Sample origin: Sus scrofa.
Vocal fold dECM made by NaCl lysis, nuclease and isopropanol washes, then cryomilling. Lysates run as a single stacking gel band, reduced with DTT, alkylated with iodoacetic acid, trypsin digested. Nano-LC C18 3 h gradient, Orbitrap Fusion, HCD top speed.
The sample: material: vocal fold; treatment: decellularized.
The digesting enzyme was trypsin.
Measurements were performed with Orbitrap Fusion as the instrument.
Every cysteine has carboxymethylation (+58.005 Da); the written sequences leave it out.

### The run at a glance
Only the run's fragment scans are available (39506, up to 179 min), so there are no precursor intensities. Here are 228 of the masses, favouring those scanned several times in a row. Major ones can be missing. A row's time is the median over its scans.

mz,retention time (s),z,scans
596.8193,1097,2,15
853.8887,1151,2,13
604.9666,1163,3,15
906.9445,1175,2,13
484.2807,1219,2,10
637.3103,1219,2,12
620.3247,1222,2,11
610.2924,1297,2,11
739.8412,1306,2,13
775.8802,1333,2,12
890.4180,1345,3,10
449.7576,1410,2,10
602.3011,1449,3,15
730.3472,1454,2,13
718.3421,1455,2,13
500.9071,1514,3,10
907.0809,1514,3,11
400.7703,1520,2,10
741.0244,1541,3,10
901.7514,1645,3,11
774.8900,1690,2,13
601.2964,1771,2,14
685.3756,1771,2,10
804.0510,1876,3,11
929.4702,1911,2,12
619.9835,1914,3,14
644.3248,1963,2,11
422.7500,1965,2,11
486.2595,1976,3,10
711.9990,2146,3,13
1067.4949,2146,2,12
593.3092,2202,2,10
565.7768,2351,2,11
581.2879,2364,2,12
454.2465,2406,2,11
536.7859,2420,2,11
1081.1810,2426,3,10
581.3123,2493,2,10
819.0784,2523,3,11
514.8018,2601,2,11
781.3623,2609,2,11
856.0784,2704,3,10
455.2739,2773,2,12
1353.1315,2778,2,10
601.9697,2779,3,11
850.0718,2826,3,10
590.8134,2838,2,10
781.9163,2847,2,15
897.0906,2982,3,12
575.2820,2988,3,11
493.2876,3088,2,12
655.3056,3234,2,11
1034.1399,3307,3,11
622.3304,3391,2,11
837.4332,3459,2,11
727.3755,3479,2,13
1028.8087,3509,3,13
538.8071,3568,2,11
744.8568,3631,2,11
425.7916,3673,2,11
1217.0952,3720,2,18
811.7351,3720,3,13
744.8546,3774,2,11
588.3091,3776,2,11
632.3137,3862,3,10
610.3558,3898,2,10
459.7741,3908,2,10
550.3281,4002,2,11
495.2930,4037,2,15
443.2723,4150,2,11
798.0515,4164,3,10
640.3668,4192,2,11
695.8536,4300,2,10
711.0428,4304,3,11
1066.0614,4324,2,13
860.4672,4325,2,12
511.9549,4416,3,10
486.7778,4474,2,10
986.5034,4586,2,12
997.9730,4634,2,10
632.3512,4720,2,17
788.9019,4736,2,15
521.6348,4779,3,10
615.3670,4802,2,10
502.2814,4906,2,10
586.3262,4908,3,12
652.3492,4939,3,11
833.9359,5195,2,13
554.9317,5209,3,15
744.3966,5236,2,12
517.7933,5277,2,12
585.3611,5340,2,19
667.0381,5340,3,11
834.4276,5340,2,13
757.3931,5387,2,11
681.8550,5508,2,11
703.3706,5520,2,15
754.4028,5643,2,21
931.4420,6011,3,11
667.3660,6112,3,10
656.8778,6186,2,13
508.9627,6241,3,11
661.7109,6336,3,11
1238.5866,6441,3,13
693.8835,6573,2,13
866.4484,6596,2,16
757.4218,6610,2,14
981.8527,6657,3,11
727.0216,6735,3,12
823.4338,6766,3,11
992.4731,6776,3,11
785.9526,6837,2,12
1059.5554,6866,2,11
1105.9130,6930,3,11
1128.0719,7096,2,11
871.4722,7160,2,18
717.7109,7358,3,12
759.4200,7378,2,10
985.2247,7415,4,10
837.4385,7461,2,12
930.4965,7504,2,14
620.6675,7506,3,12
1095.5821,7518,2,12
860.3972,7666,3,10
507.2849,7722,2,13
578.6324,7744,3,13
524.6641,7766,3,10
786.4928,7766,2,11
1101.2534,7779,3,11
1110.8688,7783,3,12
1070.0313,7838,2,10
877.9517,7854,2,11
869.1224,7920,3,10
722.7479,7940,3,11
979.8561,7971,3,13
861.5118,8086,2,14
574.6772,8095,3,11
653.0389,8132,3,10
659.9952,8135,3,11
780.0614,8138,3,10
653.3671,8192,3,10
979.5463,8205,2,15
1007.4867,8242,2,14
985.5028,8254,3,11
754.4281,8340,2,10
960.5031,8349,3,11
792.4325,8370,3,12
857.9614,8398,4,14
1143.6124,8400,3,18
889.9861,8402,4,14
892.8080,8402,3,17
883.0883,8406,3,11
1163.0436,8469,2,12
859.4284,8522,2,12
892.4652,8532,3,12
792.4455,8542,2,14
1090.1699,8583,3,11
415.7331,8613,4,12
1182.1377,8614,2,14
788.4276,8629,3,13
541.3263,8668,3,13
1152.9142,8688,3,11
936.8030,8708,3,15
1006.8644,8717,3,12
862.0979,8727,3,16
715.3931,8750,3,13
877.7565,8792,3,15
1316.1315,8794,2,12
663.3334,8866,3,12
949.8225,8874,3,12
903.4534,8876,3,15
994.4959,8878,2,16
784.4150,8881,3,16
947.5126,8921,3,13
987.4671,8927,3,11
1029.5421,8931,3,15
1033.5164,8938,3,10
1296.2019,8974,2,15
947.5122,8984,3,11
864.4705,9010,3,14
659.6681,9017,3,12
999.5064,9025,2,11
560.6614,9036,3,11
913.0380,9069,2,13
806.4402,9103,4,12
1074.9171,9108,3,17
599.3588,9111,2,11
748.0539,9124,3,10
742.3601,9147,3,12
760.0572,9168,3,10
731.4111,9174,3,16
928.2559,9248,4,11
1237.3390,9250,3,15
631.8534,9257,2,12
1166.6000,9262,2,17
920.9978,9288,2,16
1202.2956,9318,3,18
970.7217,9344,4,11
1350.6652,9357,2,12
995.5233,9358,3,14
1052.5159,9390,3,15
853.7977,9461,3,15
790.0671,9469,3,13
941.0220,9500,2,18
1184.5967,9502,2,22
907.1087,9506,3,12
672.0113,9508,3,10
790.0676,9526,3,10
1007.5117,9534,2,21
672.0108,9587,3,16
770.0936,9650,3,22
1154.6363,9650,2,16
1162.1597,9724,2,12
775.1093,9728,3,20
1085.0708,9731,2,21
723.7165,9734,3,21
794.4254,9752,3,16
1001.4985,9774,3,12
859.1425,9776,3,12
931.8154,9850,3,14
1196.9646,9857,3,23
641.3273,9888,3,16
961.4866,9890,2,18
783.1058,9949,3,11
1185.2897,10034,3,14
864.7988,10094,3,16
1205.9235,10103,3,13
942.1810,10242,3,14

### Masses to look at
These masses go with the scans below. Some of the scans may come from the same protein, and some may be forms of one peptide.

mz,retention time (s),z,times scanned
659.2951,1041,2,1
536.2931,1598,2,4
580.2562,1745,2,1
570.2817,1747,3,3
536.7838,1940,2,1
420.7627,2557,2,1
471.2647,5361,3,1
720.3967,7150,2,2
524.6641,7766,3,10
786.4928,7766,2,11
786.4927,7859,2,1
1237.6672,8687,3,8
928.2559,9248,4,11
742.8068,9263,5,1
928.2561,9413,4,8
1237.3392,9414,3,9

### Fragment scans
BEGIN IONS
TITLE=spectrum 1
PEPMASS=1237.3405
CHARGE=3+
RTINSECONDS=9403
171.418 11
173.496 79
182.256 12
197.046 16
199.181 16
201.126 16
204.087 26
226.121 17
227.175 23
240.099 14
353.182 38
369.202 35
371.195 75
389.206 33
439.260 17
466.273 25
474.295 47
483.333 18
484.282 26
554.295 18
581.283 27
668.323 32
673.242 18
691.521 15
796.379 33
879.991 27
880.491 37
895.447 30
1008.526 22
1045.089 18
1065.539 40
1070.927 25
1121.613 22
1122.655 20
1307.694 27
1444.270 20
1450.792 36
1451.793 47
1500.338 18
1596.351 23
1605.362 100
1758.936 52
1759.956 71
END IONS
Assigned peaks: int. LL-CO 199.181, b2 201.126, int. PQ 226.121, int. LL 227.175, y3 369.202, b4-H2O 371.195, b4 389.206, b5-H2O 484.282, y5 581.283, y6 668.323, y7 796.379, y16++ 879.991, y16++ isotope 880.491, y8 895.447, y9 1008.526, y10 1065.539, y12 1307.694, y29-NH3++ 1596.351, y16 1758.936, b33-NH3++ 1759.956
Likeliest peptide: LSSTIPLLNDIVDLQITDPQLLELGLVQSPDGHR [0.90]
Protein: BPI fold-containing family A member 1 (BPIFA1, Q5XW65)

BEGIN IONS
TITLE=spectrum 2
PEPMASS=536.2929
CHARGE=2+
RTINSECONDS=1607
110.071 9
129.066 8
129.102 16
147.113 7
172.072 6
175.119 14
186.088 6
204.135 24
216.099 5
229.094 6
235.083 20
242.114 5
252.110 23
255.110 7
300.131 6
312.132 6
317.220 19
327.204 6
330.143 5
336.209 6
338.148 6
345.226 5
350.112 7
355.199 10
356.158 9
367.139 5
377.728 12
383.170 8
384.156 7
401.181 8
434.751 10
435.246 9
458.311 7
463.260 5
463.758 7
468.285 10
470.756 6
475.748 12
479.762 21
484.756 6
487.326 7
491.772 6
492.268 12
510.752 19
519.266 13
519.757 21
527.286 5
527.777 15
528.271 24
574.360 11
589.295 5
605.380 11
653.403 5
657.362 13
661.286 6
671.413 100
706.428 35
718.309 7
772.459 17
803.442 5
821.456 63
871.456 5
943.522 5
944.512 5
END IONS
Assigned peaks: b2 129.066, y1-H2O 129.102, y1 147.113, int. GN 172.072, b3 186.088, y2 204.135, int. NT 216.099, int. GGN 229.094, int. PSG 242.114, b4 300.131, y3 317.220, y7-H2O++ 327.204, int. GGNT 330.143, y7++ 336.209, int. PSGL 355.199, y8-H2O++ 377.728, b5-H2O 383.170, b5-NH3 384.156, b5 401.181, y9-H2O++ 434.751, y9-NH3++ 435.246, y10-H2O++ 463.260, y10-NH3++ 463.758, int. PSGLL 468.285, y5 487.326, y11-H2O++ 491.772, y11-NH3++ 492.268, precursor-H2O++ 527.286, precursor-NH3++ 527.777, y6 574.360, y7-H2O 653.403, y7 671.413, y8 772.459, y10 943.522
Likeliest peptide: AGGNTPSGLLGK [0.99]
Protein: a variant or close relative of BPI fold-containing family A member 1 (BPIFA1, Q5XW65)
Looks chimeric with: NHDTFLAVR (2+), giving y1 175.119, b2 252.110, y3 345.226, b3 367.139, y4 458.311, y5 605.380, y6 706.428, y7 821.456

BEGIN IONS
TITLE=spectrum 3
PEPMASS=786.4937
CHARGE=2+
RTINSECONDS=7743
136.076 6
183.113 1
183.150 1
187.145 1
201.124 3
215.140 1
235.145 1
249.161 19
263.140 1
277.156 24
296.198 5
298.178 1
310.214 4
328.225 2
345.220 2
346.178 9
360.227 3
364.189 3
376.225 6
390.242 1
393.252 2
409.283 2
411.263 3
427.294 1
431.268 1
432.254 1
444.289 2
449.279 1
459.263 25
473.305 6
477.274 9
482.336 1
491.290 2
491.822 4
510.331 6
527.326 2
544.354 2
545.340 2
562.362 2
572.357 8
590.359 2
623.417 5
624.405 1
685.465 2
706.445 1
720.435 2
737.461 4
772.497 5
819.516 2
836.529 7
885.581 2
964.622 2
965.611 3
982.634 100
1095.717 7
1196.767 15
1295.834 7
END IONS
Assigned peaks: Imm-Y 136.076, int. VT-H2O 183.113, int. TI-CO 187.145, int. VT 201.124, int. TI 215.140, int. YV-CO 235.145, a2 249.161, int. YV 263.140, b2 277.156, int. PLS 298.178, int. YVT-H2O 346.178, y3 360.227, int. YVT 364.189, b3 376.225, int. VTIP 411.263, a4 449.279, b4-H2O 459.263, y4 473.305, b4 477.274, y9++ 491.822, int. PLSLV 510.331, a5 562.362, b5 590.359, int. PLSLVL 623.417, y6 685.465, y7 772.497, y8 885.581, y9-H2O 964.622, y9-NH3 965.611, y9 982.634, y10 1095.717, y11 1196.767, y12 1295.834
Likeliest peptide: LYVTIPLSLVLNVK [0.99]
Protein: BPI fold-containing family A member 1 (BPIFA1, Q5XW65)

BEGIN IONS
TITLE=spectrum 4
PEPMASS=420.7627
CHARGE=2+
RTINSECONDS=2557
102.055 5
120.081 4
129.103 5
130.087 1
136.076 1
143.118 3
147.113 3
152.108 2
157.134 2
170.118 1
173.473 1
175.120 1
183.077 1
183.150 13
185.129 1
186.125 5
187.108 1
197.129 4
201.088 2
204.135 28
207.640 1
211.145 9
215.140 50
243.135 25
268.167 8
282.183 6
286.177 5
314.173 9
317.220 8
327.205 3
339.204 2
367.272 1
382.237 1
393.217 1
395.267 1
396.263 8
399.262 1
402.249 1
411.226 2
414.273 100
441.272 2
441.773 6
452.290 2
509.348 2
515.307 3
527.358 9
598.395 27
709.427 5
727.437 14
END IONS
Assigned peaks: Imm-E 102.055, y1-H2O 129.103, y1-NH3 130.087, y1 147.113, int. AL-CO 157.134, int. EA-H2O 183.077, int. LP-CO 183.150, int. AL 185.129, y2-H2O 186.125, y2-NH3 187.108, int. EA 201.088, y2 204.135, y4++ 207.640, int. LP 211.145, a2 215.140, b2 243.135, int. PLG 268.167, int. ALP 282.183, a3 286.177, b3 314.173, y3 317.220, int. ALPL 395.267, y4-H2O 396.263, int. EALP 411.226, y4 414.273, y5 527.358, y6 598.395, y7-H2O 709.427, y7 727.437
Likeliest peptide: LEALPLGK [0.99]
Protein: BPI fold-containing family A member 1 (BPIFA1, Q5XW65)

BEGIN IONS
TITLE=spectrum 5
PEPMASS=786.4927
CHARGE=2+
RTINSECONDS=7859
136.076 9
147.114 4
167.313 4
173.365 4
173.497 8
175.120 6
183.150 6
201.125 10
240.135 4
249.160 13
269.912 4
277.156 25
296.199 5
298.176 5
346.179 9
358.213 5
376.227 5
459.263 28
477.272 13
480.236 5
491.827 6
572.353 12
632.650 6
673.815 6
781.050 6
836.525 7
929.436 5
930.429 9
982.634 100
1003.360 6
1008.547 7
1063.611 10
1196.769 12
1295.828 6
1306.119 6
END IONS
The same precursor as scan 3, but 2 min later. Recurring here: scan 3's b2, b3, b4, y9, y9++, y11 and y12.
Assigned peaks: Imm-Y 136.076, y1 147.114, int. VT 201.125, a2 249.160, b2 277.156, int. PLS 298.176, b3-H2O 358.213, b3 376.227, b4-H2O 459.263, b4 477.272, y9++ 491.827, b5-H2O 572.353, y9 982.634, y11 1196.769, y12 1295.828
Likeliest peptide: LYVTIPLSLVLNVK [0.90]
Protein: BPI fold-containing family A member 1 (BPIFA1, Q5XW65)

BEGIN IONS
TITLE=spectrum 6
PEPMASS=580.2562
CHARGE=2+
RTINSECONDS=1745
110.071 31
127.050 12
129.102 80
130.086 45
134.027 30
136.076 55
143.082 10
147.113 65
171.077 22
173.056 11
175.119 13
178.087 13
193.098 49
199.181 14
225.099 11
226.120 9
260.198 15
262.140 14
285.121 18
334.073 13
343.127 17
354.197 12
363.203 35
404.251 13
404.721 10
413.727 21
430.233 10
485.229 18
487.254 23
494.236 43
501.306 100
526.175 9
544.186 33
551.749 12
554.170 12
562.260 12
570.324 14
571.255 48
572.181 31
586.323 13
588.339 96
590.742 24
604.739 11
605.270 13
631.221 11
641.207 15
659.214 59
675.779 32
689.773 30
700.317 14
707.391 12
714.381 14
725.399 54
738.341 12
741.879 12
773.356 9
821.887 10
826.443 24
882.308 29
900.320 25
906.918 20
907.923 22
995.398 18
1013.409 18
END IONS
Assigned peaks: Imm-H 110.071, y1-H2O 129.102, y1-NH3 130.086, y1 147.113, b2 173.056, int. HS 225.099, y2 260.198, b3 334.073, y7-H2O++ 354.197, y7++ 363.203, y4 404.251, y8-H2O++ 404.721, y8++ 413.727, y9-H2O++ 485.229, y9++ 494.236, y5 501.306, a5 544.186, y10++ 551.749, b5-H2O 554.170, y6-H2O 570.324, precursor-H2O++ 571.255, b5 572.181, y6 588.339, a6 631.221, b6-H2O 641.207, b6 659.214, y7-H2O 707.391, y7 725.399, y8 826.443, b9-H2O 882.308, b9 900.320, b10-H2O 995.398, b10 1013.409
Likeliest peptide: GDCTHSPGSLK [0.99]
Protein: BPI fold-containing family A member 1 (BPIFA1, Q5XW65)

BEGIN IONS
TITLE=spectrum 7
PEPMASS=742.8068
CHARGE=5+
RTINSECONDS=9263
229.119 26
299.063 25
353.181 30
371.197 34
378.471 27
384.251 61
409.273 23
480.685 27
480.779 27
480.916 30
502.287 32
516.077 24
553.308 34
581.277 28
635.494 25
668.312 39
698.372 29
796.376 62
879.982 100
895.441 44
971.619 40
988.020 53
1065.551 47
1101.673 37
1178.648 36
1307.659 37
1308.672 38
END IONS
Same neutral mass as scan 1, at another charge, but 2 min earlier. Shared peaks include scan 1's y5, y6, y7, y8, y10 and y16++.
Assigned peaks: int. DI 229.119, b4-H2O 371.197, b5 502.287, y5 581.277, y6 668.312, y7 796.376, y16++ 879.982, y8 895.441, y18++ 988.020, y10 1065.551, y11 1178.648, y12 1307.659, y12 isotope 1308.672
Likeliest peptide: LSSTIPLLNDIVDLQITDPQLLELGLVQSPDGHR [0.90]
Protein: BPI fold-containing family A member 1 (BPIFA1, Q5XW65)

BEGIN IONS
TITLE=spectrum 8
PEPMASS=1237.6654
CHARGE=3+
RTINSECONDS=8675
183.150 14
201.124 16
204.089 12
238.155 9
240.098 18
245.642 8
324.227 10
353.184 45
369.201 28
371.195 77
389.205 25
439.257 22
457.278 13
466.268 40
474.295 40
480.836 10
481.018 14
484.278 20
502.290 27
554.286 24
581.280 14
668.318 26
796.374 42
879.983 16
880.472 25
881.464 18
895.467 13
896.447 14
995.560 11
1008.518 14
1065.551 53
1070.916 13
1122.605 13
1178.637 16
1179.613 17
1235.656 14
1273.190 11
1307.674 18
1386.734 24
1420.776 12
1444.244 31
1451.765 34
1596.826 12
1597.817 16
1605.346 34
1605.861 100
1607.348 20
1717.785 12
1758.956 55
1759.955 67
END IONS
Assigned peaks: b2 201.124, int. IPL 324.227, y3 369.201, b4-H2O 371.195, b4 389.205, a5 474.295, b5-H2O 484.278, b5 502.290, y5 581.280, y6 668.318, y7 796.374, y16++ 879.983, y9 1008.518, y10 1065.551, y11 1178.637, y12 1307.674, y25++ 1386.734, y13 1420.776, y29++ 1605.346, b15-H2O 1605.861, y16 1758.956, b33-H2O++ 1759.955
Likeliest peptide: LSSTIPLLNDIVDLQ(deam)ITDPQLLELGLVQSPDGHR [0.45]; or LSSTIPLLN(deam)DIVDLQITDPQLLELGLVQSPDGHR [0.20]; or LSSTIPLLNDIVDLQITDPQ(deam)LLELGLVQSPDGHR [0.15]
Protein: BPI fold-containing family A member 1 (BPIFA1, Q5XW65), if the peptide is right

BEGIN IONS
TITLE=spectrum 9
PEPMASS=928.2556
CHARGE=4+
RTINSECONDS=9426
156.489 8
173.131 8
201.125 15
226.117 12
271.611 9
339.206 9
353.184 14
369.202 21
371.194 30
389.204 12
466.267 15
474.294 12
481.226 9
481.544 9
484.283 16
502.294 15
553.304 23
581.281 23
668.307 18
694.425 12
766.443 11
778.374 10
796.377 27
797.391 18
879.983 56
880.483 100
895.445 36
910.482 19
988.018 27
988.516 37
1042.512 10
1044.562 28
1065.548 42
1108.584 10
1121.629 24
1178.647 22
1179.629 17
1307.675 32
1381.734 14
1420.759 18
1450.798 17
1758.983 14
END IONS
Same neutral mass as scan 7, in a different charge state, but 3 min later. Recurring here: scan 7's y6, y7, y8, y10, y11, y12, y16++ and y18++.
Assigned peaks: a2 173.131, b2 201.125, int. PQ 226.117, int. PQL 339.206, y3 369.202, b4-H2O 371.194, b4 389.204, a5 474.294, b5-H2O 484.283, b5 502.294, int. PLLND 553.304, y5 581.281, y6 668.307, b7-H2O 694.425, y7-H2O 778.374, y7 796.377, y16++ 879.983, y16++ isotope 880.483, y8 895.445, y18++ 988.018, y18++ isotope 988.516, y19++ 1044.562, y10 1065.548, y20++ 1108.584, y11 1178.647, y12 1307.675, y13 1420.759, y16 1758.983
Likeliest peptide: LSSTIPLLNDIVDLQITDPQLLELGLVQSPDGHR [0.99]
Protein: BPI fold-containing family A member 1 (BPIFA1, Q5XW65)

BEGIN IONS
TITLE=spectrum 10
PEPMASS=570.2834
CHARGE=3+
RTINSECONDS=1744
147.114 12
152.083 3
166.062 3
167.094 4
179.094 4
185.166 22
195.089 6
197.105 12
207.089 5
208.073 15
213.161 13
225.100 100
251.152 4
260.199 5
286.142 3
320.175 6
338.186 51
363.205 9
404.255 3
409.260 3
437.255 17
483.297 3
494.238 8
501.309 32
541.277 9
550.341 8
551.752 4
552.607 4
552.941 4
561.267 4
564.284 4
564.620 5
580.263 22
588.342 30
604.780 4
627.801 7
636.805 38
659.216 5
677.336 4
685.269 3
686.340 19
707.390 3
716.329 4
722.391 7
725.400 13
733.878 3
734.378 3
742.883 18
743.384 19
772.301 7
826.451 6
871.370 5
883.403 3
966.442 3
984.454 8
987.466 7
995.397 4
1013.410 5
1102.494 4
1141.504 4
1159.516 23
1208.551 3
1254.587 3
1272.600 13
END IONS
Compared with scan 6, the neutral mass is about 549.33 Da heavier. The peaks in common include scan 6's y4, y5, y6, y7, y7++, y8, y9++ and y10++. Moved by the same mass: that scan's b2 to 722.391 (b7 here), b3 to 883.403 (b8 here), b6 to 1208.551 (b11 here).
Assigned peaks: y1 147.114, int. LV-CO 185.166, a2 197.105, b2-H2O 207.089, int. LV 213.161, b2 225.100, int. HL 251.152, y2 260.199, int. LGD 286.142, b3-H2O 320.175, b3 338.186, y7++ 363.205, y4 404.255, a4 409.260, b4 437.255, y5-H2O 483.297, y9++ 494.238, y5 501.309, y15+++ 541.277, b5 550.341, y10++ 551.752, b10++ 561.267, precursor-H2O+++ 564.284, precursor-H2O+++ isotope 564.620, y11++ 580.263, y6 588.342, b11++ 604.780, y12-H2O++ 627.801, y12++ 636.805, y13-H2O++ 677.336, y13++ 686.340, y7-H2O 707.390, b14-H2O++ 716.329, b7 722.391, y7 725.400, y14-H2O++ 733.878, y14-H2O++ isotope 734.378, y14++ 742.883, y14++ isotope 743.384, y8 826.451, b8 883.403, b9-H2O 966.442, b9 984.454, y9 987.466, y10 1102.494, y11-H2O 1141.504, y11 1159.516, b11 1208.551, y12-H2O 1254.587, y12 1272.600
Likeliest peptide: SHLVLGDCTHSPGSLK [0.99]
Protein: BPI fold-containing family A member 1 (BPIFA1, Q5XW65)

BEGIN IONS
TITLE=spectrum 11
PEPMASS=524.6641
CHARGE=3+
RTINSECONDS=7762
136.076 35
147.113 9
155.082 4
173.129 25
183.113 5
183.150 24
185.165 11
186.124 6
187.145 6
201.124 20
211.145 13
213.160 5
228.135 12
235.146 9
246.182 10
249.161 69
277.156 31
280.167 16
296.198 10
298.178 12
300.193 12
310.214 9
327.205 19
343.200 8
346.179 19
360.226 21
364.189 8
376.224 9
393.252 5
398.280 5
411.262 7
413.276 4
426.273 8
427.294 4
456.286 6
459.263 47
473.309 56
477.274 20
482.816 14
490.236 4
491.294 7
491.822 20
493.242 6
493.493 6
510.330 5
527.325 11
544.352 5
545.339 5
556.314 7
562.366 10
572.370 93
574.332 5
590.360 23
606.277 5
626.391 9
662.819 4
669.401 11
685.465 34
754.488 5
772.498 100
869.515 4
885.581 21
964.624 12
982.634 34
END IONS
The same neutral mass as scan 5, in a different charge state, but 2 min earlier. Recurring here: scan 5's b2, b3, b4, y1, y9 and y9++.
Assigned peaks: Imm-Y 136.076, y1 147.113, int. VT-CO 173.129, int. VT-H2O 183.113, int. IP-CO 183.150, int. LV-CO 185.165, int. VT 201.124, int. IP 211.145, int. LV 213.160, int. LN 228.135, y2 246.182, a2 249.161, b2 277.156, int. PLS-H2O 280.167, int. PLS 298.178, int. SLV 300.193, int. VLN 327.205, y3-NH3 343.200, int. YVT-H2O 346.179, y3 360.226, int. YVT 364.189, b3 376.224, int. VTIP 411.262, int. LSLV 413.276, int. VLNV 426.273, y4-NH3 456.286, b4-H2O 459.263, y4 473.309, b4 477.274, y9-H2O++ 482.816, y9++ 491.822, int. PLSLV 510.330, a5 562.366, b5 590.360, b6-H2O 669.401, y6 685.465, y7-H2O 754.488, y7 772.498, b8-H2O 869.515, y8 885.581, y9-H2O 964.624, y9 982.634
Likeliest peptide: LYVTIPLSLVLNVK [0.99]
Protein: BPI fold-containing family A member 1 (BPIFA1, Q5XW65)

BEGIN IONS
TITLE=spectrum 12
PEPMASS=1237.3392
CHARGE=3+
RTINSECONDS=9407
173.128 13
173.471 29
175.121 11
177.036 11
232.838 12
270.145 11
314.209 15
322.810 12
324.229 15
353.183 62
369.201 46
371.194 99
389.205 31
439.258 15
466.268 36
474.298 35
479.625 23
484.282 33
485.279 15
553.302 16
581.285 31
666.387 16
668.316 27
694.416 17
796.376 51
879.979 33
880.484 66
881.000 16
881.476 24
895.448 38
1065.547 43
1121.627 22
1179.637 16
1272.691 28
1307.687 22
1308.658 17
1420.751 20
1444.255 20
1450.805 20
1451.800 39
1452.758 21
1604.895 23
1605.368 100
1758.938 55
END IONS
Same neutral mass as scan 7, at another charge, but 2 min later. Recurring here: that scan's y5, y6, y7, y8, y10, y12 and y16++.
Assigned peaks: a2 173.128, y1 175.121, b3-H2O 270.145, int. IPL 324.229, y3 369.201, b4-H2O 371.194, b4 389.205, b5-H2O 484.282, int. PLLND 553.302, y5 581.285, int. PLLNDI 666.387, y6 668.316, b7-H2O 694.416, y7 796.376, y16++ 879.979, y16++ isotope 880.484, y8 895.448, y10 1065.547, y12 1307.687, y13 1420.751, y29++ 1604.895, y16 1758.938
Likeliest peptide: LSSTIPLLNDIVDLQITDPQLLELGLVQSPDGHR [0.90]
Protein: BPI fold-containing family A member 1 (BPIFA1, Q5XW65)

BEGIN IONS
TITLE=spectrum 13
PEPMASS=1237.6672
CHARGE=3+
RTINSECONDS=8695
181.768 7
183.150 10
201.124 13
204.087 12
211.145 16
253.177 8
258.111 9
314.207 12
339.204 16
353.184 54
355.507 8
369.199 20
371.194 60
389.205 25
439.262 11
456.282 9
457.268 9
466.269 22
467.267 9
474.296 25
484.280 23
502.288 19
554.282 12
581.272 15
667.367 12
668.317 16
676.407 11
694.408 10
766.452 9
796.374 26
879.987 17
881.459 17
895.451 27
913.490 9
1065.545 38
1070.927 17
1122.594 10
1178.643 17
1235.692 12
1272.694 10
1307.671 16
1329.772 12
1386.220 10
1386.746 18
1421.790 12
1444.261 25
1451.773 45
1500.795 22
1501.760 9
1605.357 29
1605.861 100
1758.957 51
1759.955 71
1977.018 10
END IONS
Assigned peaks: int. IP-CO 183.150, b2 201.124, int. IP 211.145, int. PQL 339.204, y3 369.199, b4-H2O 371.194, b4 389.205, int. LQIT 456.282, a5 474.296, b5-H2O 484.280, b5 502.288, int. PLLN(deam)D 554.282, y5 581.272, int. PLLN(deam)DI 667.367, y6 668.317, b7-H2O 694.408, y7 796.374, y16++ 879.987, y8 895.451, y10 1065.545, y11 1178.643, y12 1307.671, y25++ 1386.220, y29++ 1605.357, b15-H2O 1605.861, y16 1758.957, b33-H2O++ 1759.955
Likeliest peptide: LSSTIPLLN(deam)DIVDLQITDPQLLELGLVQSPDGHR [0.40]; or LSSTIPLLNDIVDLQ(deam)ITDPQLLELGLVQSPDGHR [0.35]
Protein: BPI fold-containing family A member 1 (BPIFA1, Q5XW65), if the peptide is right

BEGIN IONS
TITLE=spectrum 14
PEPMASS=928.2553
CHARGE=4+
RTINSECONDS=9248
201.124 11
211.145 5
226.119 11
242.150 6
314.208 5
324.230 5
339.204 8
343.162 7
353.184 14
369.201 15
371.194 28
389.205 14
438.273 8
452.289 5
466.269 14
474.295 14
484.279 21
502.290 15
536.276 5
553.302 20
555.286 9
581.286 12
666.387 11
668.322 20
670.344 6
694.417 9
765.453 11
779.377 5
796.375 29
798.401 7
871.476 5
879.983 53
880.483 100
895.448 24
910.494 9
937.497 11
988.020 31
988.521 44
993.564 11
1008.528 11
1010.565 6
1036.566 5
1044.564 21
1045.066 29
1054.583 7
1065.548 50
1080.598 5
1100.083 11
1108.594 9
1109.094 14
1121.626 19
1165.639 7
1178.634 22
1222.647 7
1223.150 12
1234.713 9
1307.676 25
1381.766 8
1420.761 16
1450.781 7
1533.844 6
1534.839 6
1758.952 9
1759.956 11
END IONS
Same precursor as scan 9, but 3 min earlier. Shared peaks include scan 9's y11, y12, y13, y16, y16++, y18++, y19++ and y20++.
Assigned peaks: b2 201.124, int. IP 211.145, int. PQ 226.119, int. LQ 242.150, int. IPL 324.230, int. PQL 339.204, int. LND 343.162, y3 369.201, b4-H2O 371.194, b4 389.205, int. PLLN 438.273, int. PQLL 452.289, a5 474.295, b5-H2O 484.279, b5 502.290, int. PLLND 553.302, y5 581.286, int. PLLNDI 666.387, b7-H2O 694.417, y7 796.375, y16-NH3++ 871.476, y16++ 879.983, y16++ isotope 880.483, y8 895.448, y17++ 937.497, y18++ 988.020, y18++ isotope 988.521, y9 1008.528, b10-H2O 1036.566, y19++ 1044.564, y19++ isotope 1045.066, b10 1054.583, y10 1065.548, y20-NH3++ 1100.083, y20++ 1108.594, y20++ isotope 1109.094, y11 1178.634, y22++ 1222.647, y22++ isotope 1223.150, y12 1307.676, b13 1381.766, y13 1420.761, y14 1533.844, y14 isotope 1534.839, y16 1758.952, b33-NH3++ 1759.956
Likeliest peptide: LSSTIPLLNDIVDLQITDPQLLELGLVQSPDGHR [0.99]
Protein: BPI fold-containing family A member 1 (BPIFA1, Q5XW65)

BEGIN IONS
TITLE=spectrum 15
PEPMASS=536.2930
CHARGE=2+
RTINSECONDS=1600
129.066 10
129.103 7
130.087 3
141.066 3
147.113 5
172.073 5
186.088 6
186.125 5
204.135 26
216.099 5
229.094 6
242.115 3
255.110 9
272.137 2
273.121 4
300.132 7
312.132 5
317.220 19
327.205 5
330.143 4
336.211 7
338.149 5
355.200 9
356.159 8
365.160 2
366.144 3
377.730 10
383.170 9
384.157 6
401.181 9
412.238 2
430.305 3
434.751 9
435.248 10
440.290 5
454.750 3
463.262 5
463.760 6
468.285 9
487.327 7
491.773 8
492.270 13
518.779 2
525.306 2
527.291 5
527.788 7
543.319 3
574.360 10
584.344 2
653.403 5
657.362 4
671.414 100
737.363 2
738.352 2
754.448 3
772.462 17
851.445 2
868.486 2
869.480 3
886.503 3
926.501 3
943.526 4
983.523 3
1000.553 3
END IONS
The same precursor as scan 2 and at about the same time. Shared peaks include that scan's y2, y3, y5, y6, y7, y7++, y8 and y10.
Assigned peaks: b2 129.066, y1-H2O 129.103, y1-NH3 130.087, y1 147.113, int. GN 172.073, b3 186.088, y2-H2O 186.125, y2 204.135, int. NT 216.099, int. GGN 229.094, int. PSG 242.115, int. GNT-H2O 255.110, a4 272.137, int. GNT 273.121, b4 300.132, y3 317.220, y7-H2O++ 327.205, int. GGNT 330.143, y7++ 336.211, int. PSGL 355.200, y8-H2O++ 377.730, b5-H2O 383.170, b5-NH3 384.157, b5 401.181, y4 430.305, y9-H2O++ 434.751, y10-H2O++ 463.262, int. PSGLL 468.285, y5 487.327, y11-H2O++ 491.773, y11-NH3++ 492.270, int. PSGLLG 525.306, precursor-H2O++ 527.291, precursor-NH3++ 527.788, y6 574.360, y7-H2O 653.403, y7 671.414, b9-H2O 737.363, b9-NH3 738.352, y8-H2O 754.448, y8 772.462, y9-NH3 869.480, y9 886.503, y10-NH3 926.501, y10 943.526, y11-NH3 983.523, y11 1000.553
Likeliest peptide: AGGNTPSGLLGK [0.99]
Protein: a variant or close relative of BPI fold-containing family A member 1 (BPIFA1, Q5XW65)

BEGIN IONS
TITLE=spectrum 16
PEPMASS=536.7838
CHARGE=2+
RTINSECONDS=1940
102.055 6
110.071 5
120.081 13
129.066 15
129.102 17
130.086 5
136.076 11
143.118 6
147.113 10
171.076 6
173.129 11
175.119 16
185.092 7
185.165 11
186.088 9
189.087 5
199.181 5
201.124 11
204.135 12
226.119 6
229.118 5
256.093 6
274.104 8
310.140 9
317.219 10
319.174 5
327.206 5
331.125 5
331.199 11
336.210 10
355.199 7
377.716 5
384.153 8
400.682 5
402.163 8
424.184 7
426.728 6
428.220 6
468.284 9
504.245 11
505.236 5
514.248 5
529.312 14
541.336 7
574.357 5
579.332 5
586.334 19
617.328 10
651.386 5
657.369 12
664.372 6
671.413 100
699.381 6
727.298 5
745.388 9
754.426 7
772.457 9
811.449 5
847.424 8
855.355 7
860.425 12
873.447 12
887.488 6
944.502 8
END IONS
Compared with scan 15, the neutral mass is about 0.98 Da heavier. Shared peaks include scan 15's b3, y1, y2, y3, y6, y7, y7++ and y8. Shifted by that mass: that scan's b5 to 402.163, y9 to 887.488, y10 to 944.502.
Assigned peaks: b2 129.066, y1-H2O 129.102, y1-NH3 130.086, y1 147.113, b3 186.088, y2 204.135, int. GN(deam)T-H2O 256.093, int. GN(deam)T 274.104, y3 317.219, y7-H2O++ 327.206, int. GGN(deam)T 331.125, y7++ 336.210, int. PSGL 355.199, b5-H2O 384.153, b5 402.163, int. PSGLL 468.284, y6 574.357, y7 671.413, y8 772.457, y9 887.488, y10 944.502
Likeliest peptide: AGGN(deam)TPSGLLGK [0.99]
Protein: a variant or close relative of BPI fold-containing family A member 1 (BPIFA1, Q5XW65)

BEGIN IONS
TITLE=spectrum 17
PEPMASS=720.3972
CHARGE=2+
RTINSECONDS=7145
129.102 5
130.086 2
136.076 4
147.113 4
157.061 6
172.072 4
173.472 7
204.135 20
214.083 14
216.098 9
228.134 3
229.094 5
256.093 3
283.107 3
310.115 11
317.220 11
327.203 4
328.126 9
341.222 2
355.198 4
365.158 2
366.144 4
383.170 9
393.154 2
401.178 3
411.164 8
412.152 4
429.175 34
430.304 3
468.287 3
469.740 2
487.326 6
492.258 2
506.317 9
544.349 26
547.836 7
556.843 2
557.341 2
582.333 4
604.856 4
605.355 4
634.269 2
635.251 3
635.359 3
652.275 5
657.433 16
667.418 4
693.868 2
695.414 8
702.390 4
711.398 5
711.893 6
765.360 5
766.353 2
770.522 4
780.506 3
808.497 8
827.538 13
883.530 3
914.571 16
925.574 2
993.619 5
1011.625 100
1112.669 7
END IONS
Assigned peaks: y1-H2O 129.102, y1-NH3 130.086, y1 147.113, b2 157.061, int. GN 172.072, y2 204.135, b3 214.083, int. NT 216.098, int. LGG 228.134, int. GGN 229.094, b4-H2O 310.115, y3 317.220, b4 328.126, int. GLLG 341.222, int. PSGL 355.198, a5 401.178, b5-H2O 411.164, b5-NH3 412.152, b5 429.175, y4 430.304, int. PSGLL 468.287, y5 487.326, y11++ 506.317, y6 544.349, y12-H2O++ 547.836, y12++ 556.843, y12++ isotope 557.341, y13-H2O++ 604.856, y13-NH3++ 605.355, b8-H2O 652.275, y7 657.433, precursor-H2O++ 711.398, precursor-NH3++ 711.893, b9-H2O 765.360, y8 770.522, y9 827.538, y10 914.571, y11-H2O 993.619, y11 1011.625, y12 1112.669
Likeliest peptide: (fo)-AGGNTPSGLLGGLLGK [0.70]
Protein: BPI fold-containing family A member 1 (BPIFA1, Q5XW65), if the peptide is right

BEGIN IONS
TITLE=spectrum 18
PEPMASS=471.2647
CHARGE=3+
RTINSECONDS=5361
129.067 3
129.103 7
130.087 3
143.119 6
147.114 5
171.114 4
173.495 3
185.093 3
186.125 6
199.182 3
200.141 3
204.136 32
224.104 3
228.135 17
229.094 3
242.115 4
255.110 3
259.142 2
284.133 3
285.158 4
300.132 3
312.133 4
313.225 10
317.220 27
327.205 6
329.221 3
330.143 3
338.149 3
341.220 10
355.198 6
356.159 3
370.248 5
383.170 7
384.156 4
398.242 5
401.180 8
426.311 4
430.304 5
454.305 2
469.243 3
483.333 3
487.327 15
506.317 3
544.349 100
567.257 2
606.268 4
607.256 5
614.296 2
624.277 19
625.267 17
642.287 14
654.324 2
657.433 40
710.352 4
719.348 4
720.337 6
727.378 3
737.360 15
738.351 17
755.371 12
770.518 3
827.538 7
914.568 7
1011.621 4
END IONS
Assigned peaks: b2 129.067, y1-H2O 129.103, y1-NH3 130.087, int. GL-CO 143.119, y1 147.114, int. GL 171.114, int. PS 185.093, y2-H2O 186.125, y2 204.136, int. PSG-H2O 224.104, int. LGG 228.135, int. GGN 229.094, int. PSG 242.115, b4 300.132, y3 317.220, y7++ 329.221, int. GGNT 330.143, int. GLLG 341.220, int. PSGL 355.198, b5-H2O 383.170, b5-NH3 384.156, b5 401.180, y4 430.304, y5 487.327, y11++ 506.317, y6 544.349, b7-H2O 567.257, a8 614.296, b8-H2O 624.277, b8-NH3 625.267, b8 642.287, y7 657.433, a9 727.378, b9-H2O 737.360, b9-NH3 738.351, b9 755.371, y8 770.518, y9 827.538, y10 914.568, y11 1011.621
Likeliest peptide: AGGNTPSGLLGGLLGK [0.90]
Protein: BPI fold-containing family A member 1 (BPIFA1, Q5XW65)

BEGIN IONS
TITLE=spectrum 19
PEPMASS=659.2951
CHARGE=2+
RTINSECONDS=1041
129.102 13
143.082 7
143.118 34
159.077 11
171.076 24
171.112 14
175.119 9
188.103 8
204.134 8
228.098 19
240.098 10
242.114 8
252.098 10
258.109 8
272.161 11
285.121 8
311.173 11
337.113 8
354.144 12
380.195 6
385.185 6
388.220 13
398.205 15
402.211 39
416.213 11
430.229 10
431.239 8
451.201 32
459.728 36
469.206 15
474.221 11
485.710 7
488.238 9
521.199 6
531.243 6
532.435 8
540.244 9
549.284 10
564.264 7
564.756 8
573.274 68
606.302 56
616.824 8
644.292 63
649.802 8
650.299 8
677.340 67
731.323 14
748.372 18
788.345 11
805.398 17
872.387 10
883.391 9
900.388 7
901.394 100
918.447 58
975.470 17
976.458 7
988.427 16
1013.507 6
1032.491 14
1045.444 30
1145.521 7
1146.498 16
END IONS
Assigned peaks: none made
Likeliest peptide: unassigned

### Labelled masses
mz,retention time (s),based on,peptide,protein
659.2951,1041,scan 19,not assigned,-
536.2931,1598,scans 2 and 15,AGGNTPSGLLGK,a variant or close relative of BPIFA1
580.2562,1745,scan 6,GDCTHSPGSLK,BPIFA1
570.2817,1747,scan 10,SHLVLGDCTHSPGSLK,BPIFA1
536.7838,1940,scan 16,AGGN(deam)TPSGLLGK,a variant or close relative of BPIFA1
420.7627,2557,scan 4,LEALPLGK,BPIFA1
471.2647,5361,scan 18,AGGNTPSGLLGGLLGK,BPIFA1
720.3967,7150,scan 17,(fo)-AGGNTPSGLLGGLLGK (uncertain),"BPIFA1, if the peptide is right"
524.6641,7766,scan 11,LYVTIPLSLVLNVK,BPIFA1
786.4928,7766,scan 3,LYVTIPLSLVLNVK,BPIFA1
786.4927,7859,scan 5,LYVTIPLSLVLNVK,BPIFA1
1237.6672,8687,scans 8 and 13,LSSTIPLLNDIVDLQ(deam)ITDPQLLELGLVQSPDGHR (only a guess),"BPIFA1, if the peptide is right"
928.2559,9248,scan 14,LSSTIPLLNDIVDLQITDPQLLELGLVQSPDGHR,BPIFA1
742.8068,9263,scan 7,LSSTIPLLNDIVDLQITDPQLLELGLVQSPDGHR,BPIFA1
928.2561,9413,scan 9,LSSTIPLLNDIVDLQITDPQLLELGLVQSPDGHR,BPIFA1
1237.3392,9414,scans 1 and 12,LSSTIPLLNDIVDLQITDPQLLELGLVQSPDGHR,BPIFA1

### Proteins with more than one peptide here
- Scans 1, 2, 3, 4, 5, 6, 7, 9, 10, 11, 12, 14, 15, 16 and 18: 7 peptides of BPI fold-containing family A member 1 (BPIFA1, Q5XW65) or of its close relatives. Scans 8, 13 and 17 may belong here too.